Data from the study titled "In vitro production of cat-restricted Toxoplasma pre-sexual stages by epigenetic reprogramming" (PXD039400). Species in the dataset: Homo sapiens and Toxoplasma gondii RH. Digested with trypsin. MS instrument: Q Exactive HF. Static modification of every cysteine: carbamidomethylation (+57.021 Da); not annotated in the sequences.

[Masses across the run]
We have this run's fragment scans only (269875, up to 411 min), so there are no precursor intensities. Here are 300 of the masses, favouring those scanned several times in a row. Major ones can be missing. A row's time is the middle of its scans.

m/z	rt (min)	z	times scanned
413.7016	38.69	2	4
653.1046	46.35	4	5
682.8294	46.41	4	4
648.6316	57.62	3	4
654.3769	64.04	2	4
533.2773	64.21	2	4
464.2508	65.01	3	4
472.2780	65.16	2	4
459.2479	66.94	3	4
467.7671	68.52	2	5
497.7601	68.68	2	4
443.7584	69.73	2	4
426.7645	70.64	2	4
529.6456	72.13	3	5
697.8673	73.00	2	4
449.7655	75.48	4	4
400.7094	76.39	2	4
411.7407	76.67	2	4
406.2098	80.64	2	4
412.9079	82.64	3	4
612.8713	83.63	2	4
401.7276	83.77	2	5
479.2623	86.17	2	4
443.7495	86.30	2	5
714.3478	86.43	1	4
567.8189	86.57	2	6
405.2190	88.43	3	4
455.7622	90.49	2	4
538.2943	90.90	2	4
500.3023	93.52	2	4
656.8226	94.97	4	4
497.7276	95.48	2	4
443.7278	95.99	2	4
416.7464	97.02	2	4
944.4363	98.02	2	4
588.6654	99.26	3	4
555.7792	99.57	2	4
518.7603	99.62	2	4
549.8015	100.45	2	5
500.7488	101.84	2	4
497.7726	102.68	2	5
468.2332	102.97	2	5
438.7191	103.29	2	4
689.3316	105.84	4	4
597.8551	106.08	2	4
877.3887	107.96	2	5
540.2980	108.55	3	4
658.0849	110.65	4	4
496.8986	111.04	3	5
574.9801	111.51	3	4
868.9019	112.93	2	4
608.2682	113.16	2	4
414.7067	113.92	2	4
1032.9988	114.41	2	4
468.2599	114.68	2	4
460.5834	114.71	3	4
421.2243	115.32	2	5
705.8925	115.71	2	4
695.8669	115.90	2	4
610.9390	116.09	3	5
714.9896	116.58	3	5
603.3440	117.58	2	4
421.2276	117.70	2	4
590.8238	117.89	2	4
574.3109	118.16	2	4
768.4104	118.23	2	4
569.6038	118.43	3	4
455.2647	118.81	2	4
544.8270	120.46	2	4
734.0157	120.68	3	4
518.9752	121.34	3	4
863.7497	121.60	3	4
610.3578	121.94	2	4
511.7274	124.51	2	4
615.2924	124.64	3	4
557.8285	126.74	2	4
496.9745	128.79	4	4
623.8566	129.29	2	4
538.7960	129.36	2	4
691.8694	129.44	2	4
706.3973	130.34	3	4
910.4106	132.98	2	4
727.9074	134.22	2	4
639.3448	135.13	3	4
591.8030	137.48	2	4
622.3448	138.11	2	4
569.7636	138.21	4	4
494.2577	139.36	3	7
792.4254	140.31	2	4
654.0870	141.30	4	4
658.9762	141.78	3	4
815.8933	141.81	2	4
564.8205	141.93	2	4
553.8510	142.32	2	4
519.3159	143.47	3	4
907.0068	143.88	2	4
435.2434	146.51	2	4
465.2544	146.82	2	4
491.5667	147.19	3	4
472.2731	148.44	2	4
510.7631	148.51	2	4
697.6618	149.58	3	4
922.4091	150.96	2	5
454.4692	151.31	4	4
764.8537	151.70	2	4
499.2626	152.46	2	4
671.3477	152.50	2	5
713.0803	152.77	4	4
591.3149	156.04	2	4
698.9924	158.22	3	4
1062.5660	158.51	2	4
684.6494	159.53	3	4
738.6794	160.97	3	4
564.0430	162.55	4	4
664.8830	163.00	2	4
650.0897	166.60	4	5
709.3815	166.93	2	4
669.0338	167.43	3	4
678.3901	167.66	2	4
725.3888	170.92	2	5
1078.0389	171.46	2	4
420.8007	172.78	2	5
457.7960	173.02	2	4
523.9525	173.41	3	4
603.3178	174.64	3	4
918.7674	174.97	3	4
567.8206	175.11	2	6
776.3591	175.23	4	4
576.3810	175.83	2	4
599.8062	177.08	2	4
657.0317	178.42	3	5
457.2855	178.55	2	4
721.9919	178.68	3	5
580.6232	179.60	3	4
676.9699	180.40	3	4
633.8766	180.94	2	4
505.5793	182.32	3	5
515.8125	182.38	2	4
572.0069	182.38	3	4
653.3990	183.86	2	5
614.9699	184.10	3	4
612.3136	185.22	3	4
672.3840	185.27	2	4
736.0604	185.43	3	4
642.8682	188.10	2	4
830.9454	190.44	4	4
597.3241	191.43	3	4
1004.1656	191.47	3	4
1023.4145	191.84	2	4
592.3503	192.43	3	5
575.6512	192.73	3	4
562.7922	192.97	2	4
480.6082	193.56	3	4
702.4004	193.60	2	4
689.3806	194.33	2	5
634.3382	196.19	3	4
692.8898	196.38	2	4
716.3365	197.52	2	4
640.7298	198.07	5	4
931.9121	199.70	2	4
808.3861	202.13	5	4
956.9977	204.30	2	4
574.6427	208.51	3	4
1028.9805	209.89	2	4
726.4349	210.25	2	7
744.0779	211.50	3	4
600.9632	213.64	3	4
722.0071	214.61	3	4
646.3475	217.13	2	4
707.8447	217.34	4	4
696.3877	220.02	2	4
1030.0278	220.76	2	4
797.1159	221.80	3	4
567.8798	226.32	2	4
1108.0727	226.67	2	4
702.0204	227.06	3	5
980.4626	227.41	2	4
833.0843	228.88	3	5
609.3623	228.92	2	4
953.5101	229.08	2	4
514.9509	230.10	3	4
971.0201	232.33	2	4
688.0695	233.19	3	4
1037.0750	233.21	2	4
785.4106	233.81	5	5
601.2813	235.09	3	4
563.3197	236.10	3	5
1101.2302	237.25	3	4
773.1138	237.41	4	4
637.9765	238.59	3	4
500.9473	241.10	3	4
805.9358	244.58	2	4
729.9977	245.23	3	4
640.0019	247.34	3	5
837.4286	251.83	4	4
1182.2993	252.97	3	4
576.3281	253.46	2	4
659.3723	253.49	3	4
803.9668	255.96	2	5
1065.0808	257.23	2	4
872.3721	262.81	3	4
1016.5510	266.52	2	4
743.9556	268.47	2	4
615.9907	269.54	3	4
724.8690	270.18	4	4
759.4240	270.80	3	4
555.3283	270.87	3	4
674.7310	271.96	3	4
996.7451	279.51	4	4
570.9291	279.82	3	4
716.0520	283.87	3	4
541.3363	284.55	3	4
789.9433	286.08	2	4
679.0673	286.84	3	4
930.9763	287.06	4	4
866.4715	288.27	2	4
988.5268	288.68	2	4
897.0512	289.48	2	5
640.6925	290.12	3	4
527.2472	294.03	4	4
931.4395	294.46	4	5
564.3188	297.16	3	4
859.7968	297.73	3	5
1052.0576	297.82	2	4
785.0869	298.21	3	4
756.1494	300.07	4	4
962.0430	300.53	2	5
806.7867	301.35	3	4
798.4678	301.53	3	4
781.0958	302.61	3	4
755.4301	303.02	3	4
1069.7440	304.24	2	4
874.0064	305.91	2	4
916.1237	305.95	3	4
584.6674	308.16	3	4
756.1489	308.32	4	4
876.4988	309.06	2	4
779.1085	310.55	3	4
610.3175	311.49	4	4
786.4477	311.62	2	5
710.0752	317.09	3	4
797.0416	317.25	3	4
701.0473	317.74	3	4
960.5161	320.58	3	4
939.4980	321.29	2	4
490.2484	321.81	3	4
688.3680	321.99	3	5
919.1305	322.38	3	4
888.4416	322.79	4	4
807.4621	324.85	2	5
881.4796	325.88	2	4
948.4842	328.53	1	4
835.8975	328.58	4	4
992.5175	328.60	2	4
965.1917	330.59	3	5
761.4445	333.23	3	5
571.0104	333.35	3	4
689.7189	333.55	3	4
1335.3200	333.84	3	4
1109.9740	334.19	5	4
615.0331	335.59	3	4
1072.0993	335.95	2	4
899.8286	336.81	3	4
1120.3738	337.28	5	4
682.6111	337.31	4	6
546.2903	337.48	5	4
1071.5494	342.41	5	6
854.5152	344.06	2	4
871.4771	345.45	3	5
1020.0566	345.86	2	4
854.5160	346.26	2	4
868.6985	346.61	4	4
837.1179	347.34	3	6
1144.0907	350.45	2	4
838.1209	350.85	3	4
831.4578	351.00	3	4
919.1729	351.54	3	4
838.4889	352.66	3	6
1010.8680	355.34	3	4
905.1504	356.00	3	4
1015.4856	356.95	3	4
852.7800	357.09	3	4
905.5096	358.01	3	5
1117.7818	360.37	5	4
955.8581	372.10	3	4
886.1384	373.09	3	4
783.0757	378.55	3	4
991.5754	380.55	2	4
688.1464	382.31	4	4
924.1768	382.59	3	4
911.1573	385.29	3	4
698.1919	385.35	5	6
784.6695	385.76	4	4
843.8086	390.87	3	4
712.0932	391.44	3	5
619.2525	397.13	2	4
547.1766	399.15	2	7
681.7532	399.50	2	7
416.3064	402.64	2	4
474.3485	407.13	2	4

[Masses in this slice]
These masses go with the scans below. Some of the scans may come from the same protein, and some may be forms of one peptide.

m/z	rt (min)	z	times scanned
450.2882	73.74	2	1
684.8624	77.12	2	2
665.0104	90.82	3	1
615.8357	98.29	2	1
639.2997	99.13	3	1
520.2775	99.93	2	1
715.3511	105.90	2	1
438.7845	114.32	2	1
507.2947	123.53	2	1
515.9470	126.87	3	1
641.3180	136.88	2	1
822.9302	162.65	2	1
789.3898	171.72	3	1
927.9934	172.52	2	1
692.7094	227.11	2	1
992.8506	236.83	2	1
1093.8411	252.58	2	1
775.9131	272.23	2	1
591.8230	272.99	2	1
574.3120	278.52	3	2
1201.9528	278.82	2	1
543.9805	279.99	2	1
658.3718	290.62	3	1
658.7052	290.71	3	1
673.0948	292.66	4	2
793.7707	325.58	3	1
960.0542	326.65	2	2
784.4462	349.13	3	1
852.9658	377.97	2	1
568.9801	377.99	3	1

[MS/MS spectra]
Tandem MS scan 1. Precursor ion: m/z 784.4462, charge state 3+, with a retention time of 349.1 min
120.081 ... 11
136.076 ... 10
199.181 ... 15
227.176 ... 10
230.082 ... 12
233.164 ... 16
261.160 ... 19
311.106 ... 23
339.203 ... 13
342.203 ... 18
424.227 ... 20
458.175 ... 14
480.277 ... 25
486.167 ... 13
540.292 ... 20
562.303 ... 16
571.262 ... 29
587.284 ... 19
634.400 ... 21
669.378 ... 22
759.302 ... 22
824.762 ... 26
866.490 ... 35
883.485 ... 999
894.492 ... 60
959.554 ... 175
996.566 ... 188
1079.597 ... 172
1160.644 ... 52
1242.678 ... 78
What it could be: {"LIDLVDPQILASNPEVNFLLK": "90%"}
Interpreted peaks:
120.081 → imm F
199.181 → a2
227.176 → b2
339.203 → int(PQI)
342.203 → b3
480.277 → y8++
587.284 → int(PEVNF)
634.400 → y5
669.378 → b6
894.492 → b8
959.554 → y8
996.566 → y18-H2O++
1160.644 → y10

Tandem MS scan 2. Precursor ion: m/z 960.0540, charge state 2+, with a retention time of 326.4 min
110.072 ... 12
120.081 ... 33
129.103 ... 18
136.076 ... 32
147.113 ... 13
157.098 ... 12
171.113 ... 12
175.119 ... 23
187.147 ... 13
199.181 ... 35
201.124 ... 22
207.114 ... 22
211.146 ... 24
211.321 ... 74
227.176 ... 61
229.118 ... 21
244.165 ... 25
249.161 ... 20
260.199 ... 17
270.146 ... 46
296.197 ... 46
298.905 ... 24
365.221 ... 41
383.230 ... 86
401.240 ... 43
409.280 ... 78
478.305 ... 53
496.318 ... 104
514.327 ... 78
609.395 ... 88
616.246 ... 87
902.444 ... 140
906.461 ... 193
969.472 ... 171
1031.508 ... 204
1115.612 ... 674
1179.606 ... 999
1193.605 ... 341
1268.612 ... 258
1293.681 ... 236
What it could be: {"LLLSSILPLYGDM(+15.99)NLLK": "90%"}
Interpreted peaks:
129.103 → y1-H2O
136.076 → imm Y
147.113 → y1
199.181 → a2
227.176 → b2
260.199 → y2
401.240 → int(LLSS)
409.280 → b4-H2O
496.318 → b5-H2O
514.327 → b5
609.395 → b6-H2O
969.472 → y8
1115.612 → y10-CH4SO
1179.606 → y10

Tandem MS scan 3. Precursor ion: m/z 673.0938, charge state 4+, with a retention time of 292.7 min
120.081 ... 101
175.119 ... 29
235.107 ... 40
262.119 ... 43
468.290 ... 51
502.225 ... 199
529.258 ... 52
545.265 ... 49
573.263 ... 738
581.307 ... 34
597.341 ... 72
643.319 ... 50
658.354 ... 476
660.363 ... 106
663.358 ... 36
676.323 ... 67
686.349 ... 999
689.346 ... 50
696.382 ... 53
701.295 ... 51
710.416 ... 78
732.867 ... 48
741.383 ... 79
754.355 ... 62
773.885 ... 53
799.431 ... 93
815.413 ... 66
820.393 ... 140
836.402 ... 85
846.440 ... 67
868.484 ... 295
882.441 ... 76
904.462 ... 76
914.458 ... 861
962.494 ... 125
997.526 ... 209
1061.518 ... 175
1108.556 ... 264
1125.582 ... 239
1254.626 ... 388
What it could be: {"RTDEAILDFFNLEQESALEHIAK": "99%"}
Interpreted peaks:
120.081 → imm F
262.119 → int(FN)
468.290 → y4
502.225 → b4
545.265 → a5
573.263 → b5
597.341 → y5
658.354 → a6
686.349 → b6
710.416 → y6
732.867 → y13-NH3++
741.383 → y13++
773.885 → b13-H2O++
799.431 → b7
868.484 → y8
914.458 → b8
997.526 → y9
1061.518 → b9
1108.556 → y10-NH3
1125.582 → y10
1254.626 → y11

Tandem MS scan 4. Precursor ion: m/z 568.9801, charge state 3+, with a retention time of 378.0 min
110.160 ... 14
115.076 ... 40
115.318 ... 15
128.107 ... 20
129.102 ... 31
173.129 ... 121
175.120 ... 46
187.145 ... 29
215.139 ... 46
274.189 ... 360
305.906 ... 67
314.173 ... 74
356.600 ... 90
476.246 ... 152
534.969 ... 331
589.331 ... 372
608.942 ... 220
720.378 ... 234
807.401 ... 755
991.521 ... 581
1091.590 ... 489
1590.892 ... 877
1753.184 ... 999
What it could be: {"SITLAEVALSMISDVR": "90%"}
Interpreted peaks:
173.129 → a2
175.120 → y1
187.145 → int(IT-CO)
215.139 → int(IT)
274.189 → y2
314.173 → int(LAE)
476.246 → y4
589.331 → y5
720.378 → y6
807.401 → y7
991.521 → y9

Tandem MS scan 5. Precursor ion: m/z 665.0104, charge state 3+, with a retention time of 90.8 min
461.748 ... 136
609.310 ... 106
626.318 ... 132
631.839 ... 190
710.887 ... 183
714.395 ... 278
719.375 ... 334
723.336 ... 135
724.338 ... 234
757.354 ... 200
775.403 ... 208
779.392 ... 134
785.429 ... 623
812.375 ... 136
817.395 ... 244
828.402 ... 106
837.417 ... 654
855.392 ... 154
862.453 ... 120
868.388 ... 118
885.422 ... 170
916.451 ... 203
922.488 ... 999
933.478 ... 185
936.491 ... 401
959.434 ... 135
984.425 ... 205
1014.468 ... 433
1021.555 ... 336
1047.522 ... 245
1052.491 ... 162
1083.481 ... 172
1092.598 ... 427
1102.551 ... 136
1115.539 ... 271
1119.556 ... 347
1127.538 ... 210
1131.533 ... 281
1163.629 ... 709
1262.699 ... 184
What it could be: {"ATGDVESAVAAVHANVAPGTR": "90%"}
Interpreted peaks:
461.748 → y9++
710.887 → y15++
714.395 → y7
775.403 → y16++
785.429 → y8
812.375 → b9-H2O
922.488 → y9
1021.555 → y10
1092.598 → y11
1163.629 → y12
1262.699 → y13
Likely co-fragmented peptide: VTLEQMYSGATK [z=2] - y6 626.318, y7 757.354, y8 885.422, y10 1127.538

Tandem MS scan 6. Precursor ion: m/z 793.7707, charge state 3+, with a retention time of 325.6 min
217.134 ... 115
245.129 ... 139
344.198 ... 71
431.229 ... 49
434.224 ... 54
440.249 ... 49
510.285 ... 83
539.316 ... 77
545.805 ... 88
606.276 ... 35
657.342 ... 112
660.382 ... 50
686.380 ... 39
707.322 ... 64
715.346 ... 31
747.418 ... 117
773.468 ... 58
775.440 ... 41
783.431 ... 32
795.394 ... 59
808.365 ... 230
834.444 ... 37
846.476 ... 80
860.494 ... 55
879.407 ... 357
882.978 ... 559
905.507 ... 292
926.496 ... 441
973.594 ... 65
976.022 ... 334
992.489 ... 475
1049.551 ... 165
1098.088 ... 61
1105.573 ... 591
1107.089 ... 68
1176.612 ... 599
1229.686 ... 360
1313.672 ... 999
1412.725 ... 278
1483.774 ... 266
What it could be: {"LAPFVSPALAVHALLATTGDESAK": "99%"}
Interpreted peaks:
217.134 → int(PF-CO)
245.129 → int(PF)
344.198 → int(PFV)
431.229 → int(PFVS)
434.224 → y4
606.276 → y6
657.342 → y13++
707.322 → y7
783.431 → b8
808.365 → y8
834.444 → y17++
879.407 → y9
882.978 → y18++
926.496 → y19++
976.022 → y20++
992.489 → y10
1049.551 → y21++
1098.088 → y22++
1105.573 → y11
1176.612 → y12
1313.672 → y13
1412.725 → y14
1483.774 → y15

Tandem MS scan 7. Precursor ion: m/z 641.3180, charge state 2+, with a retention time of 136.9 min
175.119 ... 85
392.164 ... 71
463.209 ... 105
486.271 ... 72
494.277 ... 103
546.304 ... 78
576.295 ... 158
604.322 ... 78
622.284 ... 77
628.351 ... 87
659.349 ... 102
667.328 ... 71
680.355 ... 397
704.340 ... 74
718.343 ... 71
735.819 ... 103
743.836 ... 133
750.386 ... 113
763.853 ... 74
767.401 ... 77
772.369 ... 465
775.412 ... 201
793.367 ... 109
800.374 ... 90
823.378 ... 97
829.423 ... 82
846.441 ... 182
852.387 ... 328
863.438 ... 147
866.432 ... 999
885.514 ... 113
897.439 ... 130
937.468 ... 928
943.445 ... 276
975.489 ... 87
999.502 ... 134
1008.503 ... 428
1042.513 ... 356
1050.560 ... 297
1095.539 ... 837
What it could be: {"SPSAAWWVYGR picked at isotope +2": "99%"}
Interpreted peaks:
175.119 → y1
494.277 → y4
680.355 → y5
866.432 → y6
937.468 → y7
1008.503 → y8
1095.539 → y9

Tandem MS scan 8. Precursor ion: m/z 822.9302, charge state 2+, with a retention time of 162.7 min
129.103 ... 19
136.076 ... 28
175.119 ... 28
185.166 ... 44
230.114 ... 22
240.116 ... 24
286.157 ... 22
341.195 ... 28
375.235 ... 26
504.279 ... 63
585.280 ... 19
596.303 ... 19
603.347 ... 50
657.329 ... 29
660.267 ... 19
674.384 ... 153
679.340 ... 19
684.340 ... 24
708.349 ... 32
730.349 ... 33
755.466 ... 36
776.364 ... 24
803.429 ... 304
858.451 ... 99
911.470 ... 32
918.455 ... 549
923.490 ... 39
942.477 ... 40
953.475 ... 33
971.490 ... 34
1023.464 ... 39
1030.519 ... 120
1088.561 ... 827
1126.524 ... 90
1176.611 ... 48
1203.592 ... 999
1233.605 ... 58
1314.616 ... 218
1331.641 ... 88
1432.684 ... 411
What it could be: {"VLTQDGLDEAVESLR": "99%"}
Interpreted peaks:
175.119 → y1
185.166 → a2
230.114 → int(TQ)
375.235 → y3
504.279 → y4
596.303 → b6-H2O
603.347 → y5
674.384 → y6
803.429 → y7
918.455 → y8
1088.561 → y10
1203.592 → y11
1314.616 → y12-NH3
1331.641 → y12
1432.684 → y13

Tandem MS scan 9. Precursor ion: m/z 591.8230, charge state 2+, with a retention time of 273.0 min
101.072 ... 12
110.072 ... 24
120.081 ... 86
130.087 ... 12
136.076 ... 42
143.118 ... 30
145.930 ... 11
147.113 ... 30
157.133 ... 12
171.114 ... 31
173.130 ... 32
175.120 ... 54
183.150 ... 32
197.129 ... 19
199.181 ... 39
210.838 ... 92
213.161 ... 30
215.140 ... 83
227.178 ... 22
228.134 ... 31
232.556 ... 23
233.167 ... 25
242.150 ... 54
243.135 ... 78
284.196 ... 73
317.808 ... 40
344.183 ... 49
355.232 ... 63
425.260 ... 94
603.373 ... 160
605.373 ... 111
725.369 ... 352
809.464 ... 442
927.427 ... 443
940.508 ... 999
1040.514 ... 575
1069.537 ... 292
What it could be: {"LEMGFGLLFR": "98%"}
Interpreted peaks:
120.081 → imm F
143.118 → int(GL-CO)
171.114 → int(GL)
175.120 → y1
215.140 → a2
243.135 → b2
284.196 → int(GLL)
605.373 → y5
809.464 → y7
940.508 → y8
1069.537 → y9

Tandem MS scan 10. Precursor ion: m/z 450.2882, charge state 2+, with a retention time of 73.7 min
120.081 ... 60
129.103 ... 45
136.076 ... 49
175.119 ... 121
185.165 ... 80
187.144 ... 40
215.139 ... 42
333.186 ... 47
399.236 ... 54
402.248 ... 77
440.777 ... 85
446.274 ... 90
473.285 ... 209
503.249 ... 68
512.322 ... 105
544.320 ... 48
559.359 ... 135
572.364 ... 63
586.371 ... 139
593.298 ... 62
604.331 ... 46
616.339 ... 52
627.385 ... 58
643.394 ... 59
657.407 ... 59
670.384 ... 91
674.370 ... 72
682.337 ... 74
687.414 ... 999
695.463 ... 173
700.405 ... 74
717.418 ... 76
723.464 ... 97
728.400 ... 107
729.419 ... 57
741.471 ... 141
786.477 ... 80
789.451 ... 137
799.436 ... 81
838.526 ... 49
What it could be: {"LVTLAGGIR": "99%"}
Interpreted peaks:
175.119 → y1
185.165 → a2
187.144 → int(TL-CO)
215.139 → int(TL)
402.248 → y4
473.285 → y5
586.371 → y6
670.384 → y7-NH3
687.414 → y7
786.477 → y8

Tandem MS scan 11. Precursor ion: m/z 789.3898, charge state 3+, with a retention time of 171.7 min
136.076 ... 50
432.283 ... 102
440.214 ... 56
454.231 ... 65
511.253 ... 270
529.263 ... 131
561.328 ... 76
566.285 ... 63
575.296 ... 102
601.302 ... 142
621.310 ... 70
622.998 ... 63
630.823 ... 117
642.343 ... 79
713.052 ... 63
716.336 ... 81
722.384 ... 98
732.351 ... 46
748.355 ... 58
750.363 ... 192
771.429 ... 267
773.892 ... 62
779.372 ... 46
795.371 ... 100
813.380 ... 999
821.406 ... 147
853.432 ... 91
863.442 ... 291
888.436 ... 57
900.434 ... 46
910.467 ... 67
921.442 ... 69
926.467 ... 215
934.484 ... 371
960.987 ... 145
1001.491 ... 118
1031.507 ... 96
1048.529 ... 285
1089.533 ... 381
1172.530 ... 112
What it could be: {"LPLHCEIANTQYLPDFSYGK": "99%"}
Interpreted peaks:
136.076 → imm Y
454.231 → y4
566.285 → b10-H2O++
575.296 → b10++
601.302 → y5
716.336 → y6
732.351 → b6-H2O
750.363 → b6
795.371 → y7-H2O
813.380 → y7
863.442 → b7
926.467 → y8
934.484 → b8
1031.507 → b9-NH3
1048.529 → b9
1089.533 → y9

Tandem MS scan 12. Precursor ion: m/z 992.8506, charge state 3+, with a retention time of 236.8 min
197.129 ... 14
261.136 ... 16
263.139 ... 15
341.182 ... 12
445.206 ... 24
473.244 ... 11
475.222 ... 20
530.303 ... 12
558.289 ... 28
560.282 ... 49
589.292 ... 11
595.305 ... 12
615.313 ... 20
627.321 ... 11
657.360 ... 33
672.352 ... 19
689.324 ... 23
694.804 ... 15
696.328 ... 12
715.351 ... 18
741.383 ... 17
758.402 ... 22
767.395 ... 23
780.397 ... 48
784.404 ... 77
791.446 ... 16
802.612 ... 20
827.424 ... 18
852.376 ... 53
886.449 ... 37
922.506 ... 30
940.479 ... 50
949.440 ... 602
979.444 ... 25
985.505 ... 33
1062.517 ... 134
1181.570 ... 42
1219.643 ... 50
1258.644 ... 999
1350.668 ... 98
What it could be: {"SLSALTNASLLQGSSSSLPVLPYESPNSR picked at isotope +1": "85%"}
Interpreted peaks:
197.129 → int(PV)
341.182 → b4-H2O
473.244 → y4
475.222 → y8++
560.282 → y5
689.324 → y6
741.383 → b8-NH3
758.402 → b8
827.424 → b9-H2O
852.376 → y7
949.440 → y8
1062.517 → y9
1258.644 → y11

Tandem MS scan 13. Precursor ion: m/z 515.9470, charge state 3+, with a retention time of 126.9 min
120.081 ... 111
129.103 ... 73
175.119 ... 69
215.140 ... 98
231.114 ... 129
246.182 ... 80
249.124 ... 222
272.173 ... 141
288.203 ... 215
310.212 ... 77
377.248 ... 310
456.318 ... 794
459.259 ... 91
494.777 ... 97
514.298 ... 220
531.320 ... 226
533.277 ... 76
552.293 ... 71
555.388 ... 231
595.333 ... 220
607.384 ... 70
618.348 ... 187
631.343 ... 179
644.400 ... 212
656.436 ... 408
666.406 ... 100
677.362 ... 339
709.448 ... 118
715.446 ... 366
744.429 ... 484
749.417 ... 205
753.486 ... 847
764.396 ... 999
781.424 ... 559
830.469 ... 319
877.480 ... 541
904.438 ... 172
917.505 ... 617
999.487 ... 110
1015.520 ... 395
What it could be: {"DAIRPIDFSADVVK": "80%"}
Interpreted peaks:
120.081 → imm F
129.103 → y1-H2O
246.182 → y2
531.320 → y5
618.348 → y6
666.406 → b6
764.396 → b7-NH3
781.424 → b7
1015.520 → b9
Likely co-fragmented peptide: EFPTVPLVK [z=2] - y4 456.318, y5 555.388, y6 656.436, y7 753.486

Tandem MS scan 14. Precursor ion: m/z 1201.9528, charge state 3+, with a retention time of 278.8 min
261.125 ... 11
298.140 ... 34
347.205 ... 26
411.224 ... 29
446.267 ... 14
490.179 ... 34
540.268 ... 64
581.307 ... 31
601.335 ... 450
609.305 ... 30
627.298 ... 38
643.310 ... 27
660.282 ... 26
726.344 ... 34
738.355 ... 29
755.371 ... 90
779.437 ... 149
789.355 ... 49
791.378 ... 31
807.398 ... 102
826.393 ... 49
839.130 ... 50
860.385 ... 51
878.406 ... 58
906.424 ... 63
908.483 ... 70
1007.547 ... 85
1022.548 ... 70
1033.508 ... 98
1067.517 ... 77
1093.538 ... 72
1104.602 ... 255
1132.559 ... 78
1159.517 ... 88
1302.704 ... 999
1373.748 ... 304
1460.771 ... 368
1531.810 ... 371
What it could be: {"AVSSAEDFLGAGPLPAELESQASATPPVEGYIVATR picked at isotope +3": "90%"}
Interpreted peaks:
298.140 → int(PAE)
347.205 → y3
411.224 → int(LPAE)
446.267 → y4
540.268 → int(PAELE)
601.335 → y11++
627.298 → int(PAELES)
643.310 → int(PPVEGY)
660.282 → b7
779.437 → y7
908.483 → y8
1007.547 → y9
1104.602 → y10
1302.704 → y12
1373.748 → y13
1460.771 → y14
1531.810 → y15

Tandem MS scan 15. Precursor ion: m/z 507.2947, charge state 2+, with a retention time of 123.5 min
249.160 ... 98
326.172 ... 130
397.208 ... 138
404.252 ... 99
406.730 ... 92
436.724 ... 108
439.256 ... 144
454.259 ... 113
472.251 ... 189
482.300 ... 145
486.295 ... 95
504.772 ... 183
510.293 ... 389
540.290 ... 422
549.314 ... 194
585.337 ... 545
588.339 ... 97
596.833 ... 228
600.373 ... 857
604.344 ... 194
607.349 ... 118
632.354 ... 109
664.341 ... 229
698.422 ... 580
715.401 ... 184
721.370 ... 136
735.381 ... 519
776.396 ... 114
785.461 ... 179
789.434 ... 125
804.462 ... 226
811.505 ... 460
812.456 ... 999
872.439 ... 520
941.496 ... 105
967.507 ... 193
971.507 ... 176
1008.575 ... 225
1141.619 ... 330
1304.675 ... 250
What it could be: {"AMLLLEAPR": "99%"}
Interpreted peaks:
472.251 → y4
585.337 → y5
698.422 → y6
811.505 → y7
Likely co-fragmented peptide: APLDIPVPDPVKEK [z=3] - b4 397.208, y3 404.252, b5 510.293, y5 600.373, b6 607.349, y6 715.401, y7 812.456, y9 1008.575

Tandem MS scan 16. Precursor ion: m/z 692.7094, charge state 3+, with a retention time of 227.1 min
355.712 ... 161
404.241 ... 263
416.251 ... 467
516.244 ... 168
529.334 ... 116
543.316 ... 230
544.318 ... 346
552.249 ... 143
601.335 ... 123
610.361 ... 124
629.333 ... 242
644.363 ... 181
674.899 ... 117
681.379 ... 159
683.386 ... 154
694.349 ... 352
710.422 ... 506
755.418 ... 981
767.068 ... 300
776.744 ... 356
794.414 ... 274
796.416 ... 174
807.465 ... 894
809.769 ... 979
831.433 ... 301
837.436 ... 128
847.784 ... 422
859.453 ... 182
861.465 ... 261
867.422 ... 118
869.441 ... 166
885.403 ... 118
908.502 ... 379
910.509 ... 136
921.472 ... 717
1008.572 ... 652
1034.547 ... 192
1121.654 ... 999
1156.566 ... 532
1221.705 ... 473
What it could be: {"TISALHVDFDGLPPEVIPR": "60%"}
Interpreted peaks:
355.712 → y6++
404.241 → y7++
710.422 → y6
807.465 → y7
837.436 → b8
1156.566 → b11

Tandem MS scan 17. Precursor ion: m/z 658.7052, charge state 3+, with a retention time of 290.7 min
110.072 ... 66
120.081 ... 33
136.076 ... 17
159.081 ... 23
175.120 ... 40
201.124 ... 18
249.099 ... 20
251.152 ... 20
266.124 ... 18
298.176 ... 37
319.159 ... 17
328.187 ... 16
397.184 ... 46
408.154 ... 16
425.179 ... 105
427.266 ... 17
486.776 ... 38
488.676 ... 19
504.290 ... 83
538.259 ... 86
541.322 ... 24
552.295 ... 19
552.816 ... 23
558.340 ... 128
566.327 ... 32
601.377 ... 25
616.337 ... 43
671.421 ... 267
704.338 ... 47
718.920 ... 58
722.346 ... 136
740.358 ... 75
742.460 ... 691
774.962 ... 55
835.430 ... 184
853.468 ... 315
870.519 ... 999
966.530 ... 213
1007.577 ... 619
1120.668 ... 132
What it could be: {"DTAHLTTLLHQALNAVVR picked at isotope +1": "99%"}
Interpreted peaks:
110.072 → imm H
175.120 → y1
251.152 → int(HL)
266.124 → int(HQ)
397.184 → a4
425.179 → b4
427.266 → y4-NH3
504.290 → y9++
538.259 → b5
552.295 → b10++
558.340 → y5
616.337 → b11++
671.421 → y6
722.346 → b7-H2O
740.358 → b7
742.460 → y7
774.962 → y14++
835.430 → b8-H2O
870.519 → y8
966.530 → b9
1007.577 → y9
1120.668 → y10

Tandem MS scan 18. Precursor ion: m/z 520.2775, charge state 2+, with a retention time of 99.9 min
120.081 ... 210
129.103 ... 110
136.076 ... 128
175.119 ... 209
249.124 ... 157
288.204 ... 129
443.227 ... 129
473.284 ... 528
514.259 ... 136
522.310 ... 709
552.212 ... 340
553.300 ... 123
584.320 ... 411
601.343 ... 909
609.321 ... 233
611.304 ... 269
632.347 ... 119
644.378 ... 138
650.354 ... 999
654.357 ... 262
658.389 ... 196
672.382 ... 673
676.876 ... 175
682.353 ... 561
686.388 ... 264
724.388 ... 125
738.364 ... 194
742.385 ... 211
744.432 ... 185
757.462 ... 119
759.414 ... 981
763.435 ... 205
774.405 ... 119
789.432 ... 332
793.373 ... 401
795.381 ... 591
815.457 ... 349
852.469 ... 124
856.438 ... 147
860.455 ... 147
What it could be: {"EFLPSATFK": "90%"}
Interpreted peaks:
120.081 → imm F
129.103 → y1-H2O
249.124 → a2
553.300 → y5
632.347 → y6-H2O
650.354 → y6
763.435 → y7

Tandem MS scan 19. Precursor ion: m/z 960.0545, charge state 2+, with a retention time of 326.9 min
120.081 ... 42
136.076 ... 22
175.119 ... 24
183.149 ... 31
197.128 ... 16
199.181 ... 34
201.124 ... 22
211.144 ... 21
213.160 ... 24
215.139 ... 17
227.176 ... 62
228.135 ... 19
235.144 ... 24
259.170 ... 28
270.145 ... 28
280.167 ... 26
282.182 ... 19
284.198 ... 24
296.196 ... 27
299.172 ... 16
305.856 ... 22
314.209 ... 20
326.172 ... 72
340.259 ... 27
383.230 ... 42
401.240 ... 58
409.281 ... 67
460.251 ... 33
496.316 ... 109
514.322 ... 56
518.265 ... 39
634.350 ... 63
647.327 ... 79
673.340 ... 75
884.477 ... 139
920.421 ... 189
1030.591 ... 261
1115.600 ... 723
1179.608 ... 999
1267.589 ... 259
Same precursor as scan 2. The peaks in common include that scan's b2, b5 and y10.
What it could be: {"LLLSSILPLYGDM(+15.99)NLLK": "90%"}
Interpreted peaks:
136.076 → imm Y
199.181 → a2
227.176 → b2
296.196 → int(LLS-H2O)
314.209 → int(LLS)
340.259 → b3
401.240 → int(LLSS)
409.281 → b4-H2O
496.316 → b5-H2O
514.322 → b5
634.350 → y5
1115.600 → y10-CH4SO
1179.608 → y10

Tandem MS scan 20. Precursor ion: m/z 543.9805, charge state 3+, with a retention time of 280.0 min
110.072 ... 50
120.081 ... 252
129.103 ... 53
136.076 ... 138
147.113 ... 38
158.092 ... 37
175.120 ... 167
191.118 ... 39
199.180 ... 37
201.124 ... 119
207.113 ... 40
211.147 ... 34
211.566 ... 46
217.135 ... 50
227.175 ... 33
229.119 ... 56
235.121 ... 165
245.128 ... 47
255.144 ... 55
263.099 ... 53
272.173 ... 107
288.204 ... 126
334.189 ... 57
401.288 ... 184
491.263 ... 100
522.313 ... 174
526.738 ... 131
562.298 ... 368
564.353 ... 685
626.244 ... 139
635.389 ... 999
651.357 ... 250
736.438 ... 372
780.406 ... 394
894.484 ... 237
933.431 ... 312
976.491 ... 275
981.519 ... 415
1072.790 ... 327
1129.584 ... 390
What it could be: {"FAPHVLDLTAYLLR picked at isotope +1": "99%"}
Interpreted peaks:
110.072 → imm H
120.081 → imm F
136.076 → imm Y
158.092 → y1-NH3
175.120 → y1
191.118 → a2
199.180 → int(LL-CO)
201.124 → int(LD-CO)
227.175 → int(LL)
229.119 → int(LD)
235.121 → int(PH)
288.204 → y2
334.189 → int(PHV)
401.288 → y3
562.298 → int(PHVLD)
564.353 → y4
635.389 → y5
736.438 → y6
780.406 → b7

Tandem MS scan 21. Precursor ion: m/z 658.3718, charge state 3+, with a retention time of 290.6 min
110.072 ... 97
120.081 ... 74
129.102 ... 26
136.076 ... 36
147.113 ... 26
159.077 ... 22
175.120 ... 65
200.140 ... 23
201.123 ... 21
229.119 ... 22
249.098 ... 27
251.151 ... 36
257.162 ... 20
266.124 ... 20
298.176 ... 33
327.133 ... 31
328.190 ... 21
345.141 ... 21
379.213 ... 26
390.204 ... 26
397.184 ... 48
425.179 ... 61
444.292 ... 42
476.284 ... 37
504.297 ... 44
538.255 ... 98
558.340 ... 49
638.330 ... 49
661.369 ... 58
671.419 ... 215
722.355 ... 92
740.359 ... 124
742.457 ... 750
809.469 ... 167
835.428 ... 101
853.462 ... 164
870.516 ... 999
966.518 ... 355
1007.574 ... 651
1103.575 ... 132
What it could be: {"DTAHLTTLLHQALNAVVR": "99%"}
Interpreted peaks:
110.072 → imm H
175.120 → y1
251.151 → int(HL)
257.162 → y2-NH3
266.124 → int(HQ)
397.184 → a4
425.179 → b4
444.292 → y4
504.297 → y9++
538.255 → b5
558.340 → y5
671.419 → y6
722.355 → b7-H2O
740.359 → b7
742.457 → y7
835.428 → b8-H2O
870.516 → y8
966.518 → b9
1007.574 → y9
1103.575 → b10

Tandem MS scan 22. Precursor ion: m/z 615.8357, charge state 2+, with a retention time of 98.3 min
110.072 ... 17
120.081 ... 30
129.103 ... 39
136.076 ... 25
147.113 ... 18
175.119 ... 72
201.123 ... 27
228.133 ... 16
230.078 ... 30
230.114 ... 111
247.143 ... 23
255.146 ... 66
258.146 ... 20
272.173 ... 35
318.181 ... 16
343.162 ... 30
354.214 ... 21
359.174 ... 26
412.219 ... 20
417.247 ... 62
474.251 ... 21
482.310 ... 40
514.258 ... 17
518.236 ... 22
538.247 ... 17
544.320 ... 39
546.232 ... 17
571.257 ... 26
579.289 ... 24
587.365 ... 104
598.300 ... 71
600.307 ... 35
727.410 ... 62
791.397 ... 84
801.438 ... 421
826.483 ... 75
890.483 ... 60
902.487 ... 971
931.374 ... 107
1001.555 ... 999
What it could be: {"TQVTWAQALGR": "99%"}
Interpreted peaks:
175.119 → y1
201.123 → int(VT)
228.133 → int(QV)
230.114 → b2
359.174 → int(TWA)
412.219 → b4-H2O
544.320 → y5
598.300 → b5-H2O
801.438 → y7
902.487 → y8
1001.555 → y9

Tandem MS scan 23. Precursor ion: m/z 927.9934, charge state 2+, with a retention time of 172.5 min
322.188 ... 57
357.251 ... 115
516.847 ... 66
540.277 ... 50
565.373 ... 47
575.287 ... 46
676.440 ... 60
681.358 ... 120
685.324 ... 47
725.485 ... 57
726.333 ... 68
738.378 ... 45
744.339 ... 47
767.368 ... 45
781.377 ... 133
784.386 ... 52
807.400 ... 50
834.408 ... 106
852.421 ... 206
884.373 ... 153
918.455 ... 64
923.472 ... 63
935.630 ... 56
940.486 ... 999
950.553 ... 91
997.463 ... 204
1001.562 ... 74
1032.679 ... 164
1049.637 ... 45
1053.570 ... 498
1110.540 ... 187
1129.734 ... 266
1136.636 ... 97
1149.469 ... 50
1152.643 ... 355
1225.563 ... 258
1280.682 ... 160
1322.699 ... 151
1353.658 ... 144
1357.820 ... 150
What it could be: {"QFADLQVLPSPQDIQR": "90%"}
Interpreted peaks:
575.287 → b5
685.324 → b6-H2O
738.378 → y6-H2O
784.386 → b7-H2O
923.472 → y8-NH3
940.486 → y8
1053.570 → y9
1152.643 → y10
1280.682 → y11

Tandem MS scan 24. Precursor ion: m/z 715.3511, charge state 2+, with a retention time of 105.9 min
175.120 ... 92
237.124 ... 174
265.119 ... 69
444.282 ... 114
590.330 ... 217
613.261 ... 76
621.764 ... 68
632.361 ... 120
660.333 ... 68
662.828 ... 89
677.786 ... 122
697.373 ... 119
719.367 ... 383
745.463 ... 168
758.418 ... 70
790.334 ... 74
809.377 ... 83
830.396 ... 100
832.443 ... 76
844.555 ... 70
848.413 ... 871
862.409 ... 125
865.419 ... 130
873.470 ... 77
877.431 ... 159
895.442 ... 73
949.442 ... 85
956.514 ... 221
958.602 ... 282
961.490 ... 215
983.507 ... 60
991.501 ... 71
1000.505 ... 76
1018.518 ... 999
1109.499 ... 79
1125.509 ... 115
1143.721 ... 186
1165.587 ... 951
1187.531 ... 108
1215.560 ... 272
What it could be: {"TYFGIEEGSLSAR": "99%"}
Interpreted peaks:
175.120 → y1
237.124 → a2
265.119 → b2
590.330 → y6
719.367 → y7
830.396 → y8-H2O
848.413 → y8
961.490 → y9
1000.505 → y10-H2O
1018.518 → y10
1165.587 → y11

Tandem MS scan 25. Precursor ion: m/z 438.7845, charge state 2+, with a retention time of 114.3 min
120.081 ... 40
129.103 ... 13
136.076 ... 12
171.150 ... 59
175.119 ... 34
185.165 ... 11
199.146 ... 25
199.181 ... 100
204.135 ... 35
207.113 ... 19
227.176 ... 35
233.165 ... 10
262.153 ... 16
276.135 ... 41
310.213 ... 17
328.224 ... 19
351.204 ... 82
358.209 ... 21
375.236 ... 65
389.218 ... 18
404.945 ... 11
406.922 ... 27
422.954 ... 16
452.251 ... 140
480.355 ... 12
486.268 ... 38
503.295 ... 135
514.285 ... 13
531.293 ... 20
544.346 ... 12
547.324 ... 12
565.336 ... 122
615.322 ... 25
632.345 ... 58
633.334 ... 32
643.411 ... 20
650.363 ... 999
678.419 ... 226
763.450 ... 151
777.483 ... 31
What it could be: {"VVILTFGK": "99%"}
Interpreted peaks:
120.081 → imm F
129.103 → y1-H2O
171.150 → a2
199.146 → b2
204.135 → y2
310.213 → int(ILT-H2O)
328.224 → int(ILT)
351.204 → y3
452.251 → y4
547.324 → y5-H2O
565.336 → y5
678.419 → y6
777.483 → y7

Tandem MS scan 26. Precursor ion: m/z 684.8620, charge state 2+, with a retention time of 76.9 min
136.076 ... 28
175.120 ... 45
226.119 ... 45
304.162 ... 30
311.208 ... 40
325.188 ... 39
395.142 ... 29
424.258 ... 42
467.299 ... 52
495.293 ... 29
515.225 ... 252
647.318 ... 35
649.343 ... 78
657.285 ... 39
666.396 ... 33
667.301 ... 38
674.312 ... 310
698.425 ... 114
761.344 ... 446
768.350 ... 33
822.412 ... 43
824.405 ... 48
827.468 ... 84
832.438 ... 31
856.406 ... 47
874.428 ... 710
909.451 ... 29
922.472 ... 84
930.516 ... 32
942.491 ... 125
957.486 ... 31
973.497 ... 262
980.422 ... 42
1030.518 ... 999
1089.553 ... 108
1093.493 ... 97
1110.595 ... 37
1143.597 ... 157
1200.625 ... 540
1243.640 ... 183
What it could be: {"APGLGVLSPSGEER": "99%"}
Interpreted peaks:
175.120 → y1
226.119 → b3
304.162 → y2
325.188 → int(PGLG)
424.258 → int(PGLGV)
467.299 → a6
495.293 → b6
649.343 → y13++
657.285 → y6-NH3
674.312 → y6
761.344 → y7
874.428 → y8
973.497 → y9
1030.518 → y10
1143.597 → y11
1200.625 → y12

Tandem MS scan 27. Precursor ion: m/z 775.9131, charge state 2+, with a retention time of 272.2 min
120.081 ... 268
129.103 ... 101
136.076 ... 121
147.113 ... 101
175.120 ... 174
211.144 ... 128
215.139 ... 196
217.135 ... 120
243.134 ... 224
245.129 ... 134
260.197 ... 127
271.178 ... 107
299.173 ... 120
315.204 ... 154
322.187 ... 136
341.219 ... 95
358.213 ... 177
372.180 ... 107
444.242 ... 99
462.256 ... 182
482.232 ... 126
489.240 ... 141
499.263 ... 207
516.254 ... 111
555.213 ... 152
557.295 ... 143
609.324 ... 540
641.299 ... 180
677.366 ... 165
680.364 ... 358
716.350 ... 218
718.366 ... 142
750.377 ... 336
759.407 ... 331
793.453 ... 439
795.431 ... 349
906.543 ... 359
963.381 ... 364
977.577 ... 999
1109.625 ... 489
What it could be: {"LEEAMALLAFSDLK": "99%"}
Interpreted peaks:
120.081 → imm F
129.103 → y1-H2O
147.113 → y1
215.139 → a2
243.134 → b2
260.197 → y2
372.180 → b3
444.242 → y4-H2O
462.256 → y4
609.324 → y5
680.364 → y6
793.453 → y7
906.543 → y8
977.577 → y9

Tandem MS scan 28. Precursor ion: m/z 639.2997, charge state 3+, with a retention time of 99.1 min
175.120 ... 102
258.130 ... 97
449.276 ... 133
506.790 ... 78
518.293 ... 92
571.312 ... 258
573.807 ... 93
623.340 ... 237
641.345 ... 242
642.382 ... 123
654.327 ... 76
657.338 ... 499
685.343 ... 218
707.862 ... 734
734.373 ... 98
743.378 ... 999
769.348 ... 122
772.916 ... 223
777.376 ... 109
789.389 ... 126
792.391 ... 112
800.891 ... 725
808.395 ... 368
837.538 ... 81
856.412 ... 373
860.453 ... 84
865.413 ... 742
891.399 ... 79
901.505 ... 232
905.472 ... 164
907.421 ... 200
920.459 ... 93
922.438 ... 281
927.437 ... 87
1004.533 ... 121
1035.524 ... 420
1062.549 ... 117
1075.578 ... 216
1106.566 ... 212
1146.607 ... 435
What it could be: {"GEEDATGDEDRVPWALR": "99%"}
Interpreted peaks:
175.120 → y1
449.276 → y7++
506.790 → y8++
571.312 → y9++
657.338 → y11++
707.862 → y12++
734.373 → y13-H2O++
743.378 → y13++
800.891 → y14++
856.412 → y15-H2O++
865.413 → y15++

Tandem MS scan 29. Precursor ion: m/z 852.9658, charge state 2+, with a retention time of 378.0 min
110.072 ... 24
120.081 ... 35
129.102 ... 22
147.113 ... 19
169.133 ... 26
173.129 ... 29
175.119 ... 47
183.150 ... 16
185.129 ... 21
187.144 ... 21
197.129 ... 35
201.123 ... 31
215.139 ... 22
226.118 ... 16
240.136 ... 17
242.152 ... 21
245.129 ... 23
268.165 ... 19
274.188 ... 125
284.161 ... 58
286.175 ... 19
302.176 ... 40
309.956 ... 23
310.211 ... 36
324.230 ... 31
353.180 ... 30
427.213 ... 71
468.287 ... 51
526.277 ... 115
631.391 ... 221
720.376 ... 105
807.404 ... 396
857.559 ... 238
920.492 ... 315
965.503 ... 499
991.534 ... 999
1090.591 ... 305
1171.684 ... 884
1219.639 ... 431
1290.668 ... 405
Same neutral mass as scan 4, in a different charge state and at about the same time. Recurring here: scan 4's y1, y2, y6, y7 and y9.
What it could be: {"SITLAEVALSMISDVR": "99%"}
Interpreted peaks:
173.129 → a2
175.119 → y1
185.129 → int(LA)
187.144 → int(IT-CO)
197.129 → int(IT-H2O)
201.123 → b2
215.139 → int(IT)
268.165 → int(TLA-H2O)
274.188 → y2
284.161 → b3-H2O
286.175 → int(TLA)
302.176 → b3
468.287 → b5-H2O
720.376 → y6
807.404 → y7
920.492 → y8
991.534 → y9
1090.591 → y10
1219.639 → y11
1290.668 → y12

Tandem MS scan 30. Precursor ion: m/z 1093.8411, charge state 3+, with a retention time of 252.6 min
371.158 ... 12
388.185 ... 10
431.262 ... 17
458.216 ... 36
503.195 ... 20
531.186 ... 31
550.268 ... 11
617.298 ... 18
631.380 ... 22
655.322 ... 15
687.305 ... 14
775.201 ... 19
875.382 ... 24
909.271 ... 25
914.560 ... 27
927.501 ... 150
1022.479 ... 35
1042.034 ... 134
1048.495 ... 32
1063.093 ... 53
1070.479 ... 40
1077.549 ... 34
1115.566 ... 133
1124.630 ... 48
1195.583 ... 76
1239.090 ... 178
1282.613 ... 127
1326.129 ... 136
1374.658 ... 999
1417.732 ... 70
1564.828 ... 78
What it could be: {"APSDCPSSSCFGGDMAEELRPLQQELLQR picked at isotope +1": "90%"}
Interpreted peaks:
371.158 → b4
531.186 → b5
927.501 → y15++
1042.034 → y18++
1115.566 → y19++
1124.630 → y9
1195.583 → y20++
1239.090 → y21++
1282.613 → y22++
1326.129 → y23++
1374.658 → y24++

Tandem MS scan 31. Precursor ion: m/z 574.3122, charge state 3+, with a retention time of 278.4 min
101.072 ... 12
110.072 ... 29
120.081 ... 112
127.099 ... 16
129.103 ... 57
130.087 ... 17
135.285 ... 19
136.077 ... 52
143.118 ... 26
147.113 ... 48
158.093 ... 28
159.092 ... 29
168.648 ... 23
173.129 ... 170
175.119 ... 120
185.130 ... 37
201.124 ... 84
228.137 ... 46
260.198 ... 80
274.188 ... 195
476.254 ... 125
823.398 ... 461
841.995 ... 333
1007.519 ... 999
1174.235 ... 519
Relative to scan 4, the neutral mass is about 16.00 Da heavier. Shared peaks include that scan's y1 and y2. Moved by the same mass: that scan's y7 to 823.398, y9 to 1007.519.
What it could be: {"SITLAEVALSM(+15.99)ISDVR": "90%"}
Interpreted peaks:
158.093 → y1-NH3
173.129 → a2
175.119 → y1
185.130 → int(LA)
201.124 → b2
274.188 → y2
823.398 → y7
1007.519 → y9

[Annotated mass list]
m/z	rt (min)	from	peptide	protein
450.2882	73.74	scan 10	LVTLAGGIR	EGF family domain-containing protein (V4Z424)
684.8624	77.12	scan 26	APGLGVLSPSGEER	MYLK
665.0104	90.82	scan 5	ATGDVESAVAAVHANVAPGTR	Signal peptidase (A0A7J6JYZ6)
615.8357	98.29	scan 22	TQVTWAQALGR	Signal peptidase (A0A7J6JYZ6)
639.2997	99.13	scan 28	GEEDATGDEDRVPWALR	Signal peptidase (A0A7J6JYZ6)
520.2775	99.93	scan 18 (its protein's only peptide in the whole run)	EFLPSATFK	SAG-related sequence SRS22D (A0A125YPS6) (rests on one peptide)
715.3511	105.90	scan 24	TYFGIEEGSLSAR	Ubiquinol-cytochrome c chaperone domain-containing protein (A0A0F7V685)
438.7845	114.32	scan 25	VVILTFGK	Signal peptidase (A0A7J6JYZ6)
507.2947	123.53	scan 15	AMLLLEAPR	Signal peptidase (A0A7J6JYZ6)
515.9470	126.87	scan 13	DAIRPIDFSADVVK (uncertain)	Signal peptidase (A0A7J6JYZ6), if the peptide is right
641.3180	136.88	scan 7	SPSAAWWVYGR picked at isotope +2	Signal peptidase (A0A7J6JYZ6)
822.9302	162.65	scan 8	VLTQDGLDEAVESLR	Signal peptidase (A0A7J6JYZ6)
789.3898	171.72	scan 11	LPLHCEIANTQYLPDFSYGK	EGF family domain-containing protein (V4Z424)
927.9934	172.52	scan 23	QFADLQVLPSPQDIQR	Signal peptidase (A0A7J6JYZ6)
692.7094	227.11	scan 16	TISALHVDFDGLPPEVIPR (uncertain)	Signal peptidase (A0A7J6JYZ6), if the peptide is right
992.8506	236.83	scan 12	SLSALTNASLLQGSSSSLPVLPYESPNSR picked at isotope +1	3' exoribonuclease family, domain 1 domain-containing protein (B9QI93)
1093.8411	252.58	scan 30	APSDCPSSSCFGGDMAEELRPLQQELLQR picked at isotope +1	Signal peptidase (A0A7J6JYZ6)
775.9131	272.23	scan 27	LEEAMALLAFSDLK	LisH protein (B6K9F6)
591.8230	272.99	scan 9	LEMGFGLLFR	Signal peptidase (A0A7J6JYZ6)
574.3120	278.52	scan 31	SITLAEVALSM(+15.99)ISDVR	Signal peptidase (A0A7J6JYZ6)
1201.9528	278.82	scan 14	AVSSAEDFLGAGPLPAELESQASATPPVEGYIVATR picked at isotope +3	Signal peptidase (A0A7J6JYZ6)
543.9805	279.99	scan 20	FAPHVLDLTAYLLR picked at isotope +1	Ubiquinol-cytochrome c chaperone domain-containing protein (A0A0F7V685)
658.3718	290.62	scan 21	DTAHLTTLLHQALNAVVR	3' exoribonuclease family, domain 1 domain-containing protein (B9QI93)
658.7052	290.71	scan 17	DTAHLTTLLHQALNAVVR picked at isotope +1	3' exoribonuclease family, domain 1 domain-containing protein (B9QI93)
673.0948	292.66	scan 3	RTDEAILDFFNLEQESALEHIAK	LisH protein (B6K9F6)
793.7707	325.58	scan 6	LAPFVSPALAVHALLATTGDESAK	Signal peptidase (A0A7J6JYZ6)
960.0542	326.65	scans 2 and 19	LLLSSILPLYGDM(+15.99)NLLK	Ubiquinol-cytochrome c chaperone domain-containing protein (A0A0F7V685)
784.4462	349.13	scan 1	LIDLVDPQILASNPEVNFLLK	LisH protein (B6K9F6)
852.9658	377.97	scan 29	SITLAEVALSMISDVR	Signal peptidase (A0A7J6JYZ6)
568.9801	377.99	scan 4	SITLAEVALSMISDVR	Signal peptidase (A0A7J6JYZ6)

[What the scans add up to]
- Scans 1, 3 and 27: 3 peptides of LisH protein (BN1205_100000, B6K9F6, Toxoplasma gondii). These scans cover residues 148-168, 206-219 and 239-261 of its 468 residues.
- Scans 2, 19, 20 and 24: 3 peptides of Ubiquinol-cytochrome c chaperone domain-containing protein (BN1205_038380, A0A0F7V685, Toxoplasma gondii). These scans cover residues 205-234 and 331-344 of its 392 residues.
- Scans 4, 5, 6, 7, 8, 9, 14, 15, 22, 23, 25, 28, 29, 30 and 31: 13 peptides of Signal peptidase (TGRH88_040430, A0A7J6JYZ6, Toxoplasma gondii). These scans cover residues 109-116, 224-258, 261-275, 287-322, 351-366, 429-449, 571-579, 755-765, 796-805, 1082-1110, 1214-1230 and 1815-1830 of its 1859 residues. Scans 13 and 16 may belong here too.
- Scans 10 and 11: 2 peptides of EGF family domain-containing protein (BN1205_055465, V4Z424, Toxoplasma gondii). These scans cover residues 221-240 and 364-372 of its 608 residues.
- Scans 12, 17 and 21: 2 peptides of 3' exoribonuclease family, domain 1 domain-containing protein (BN1205_010850, B9QI93, Toxoplasma gondii). These scans cover residues 7-35 and 124-141 of its 303 residues.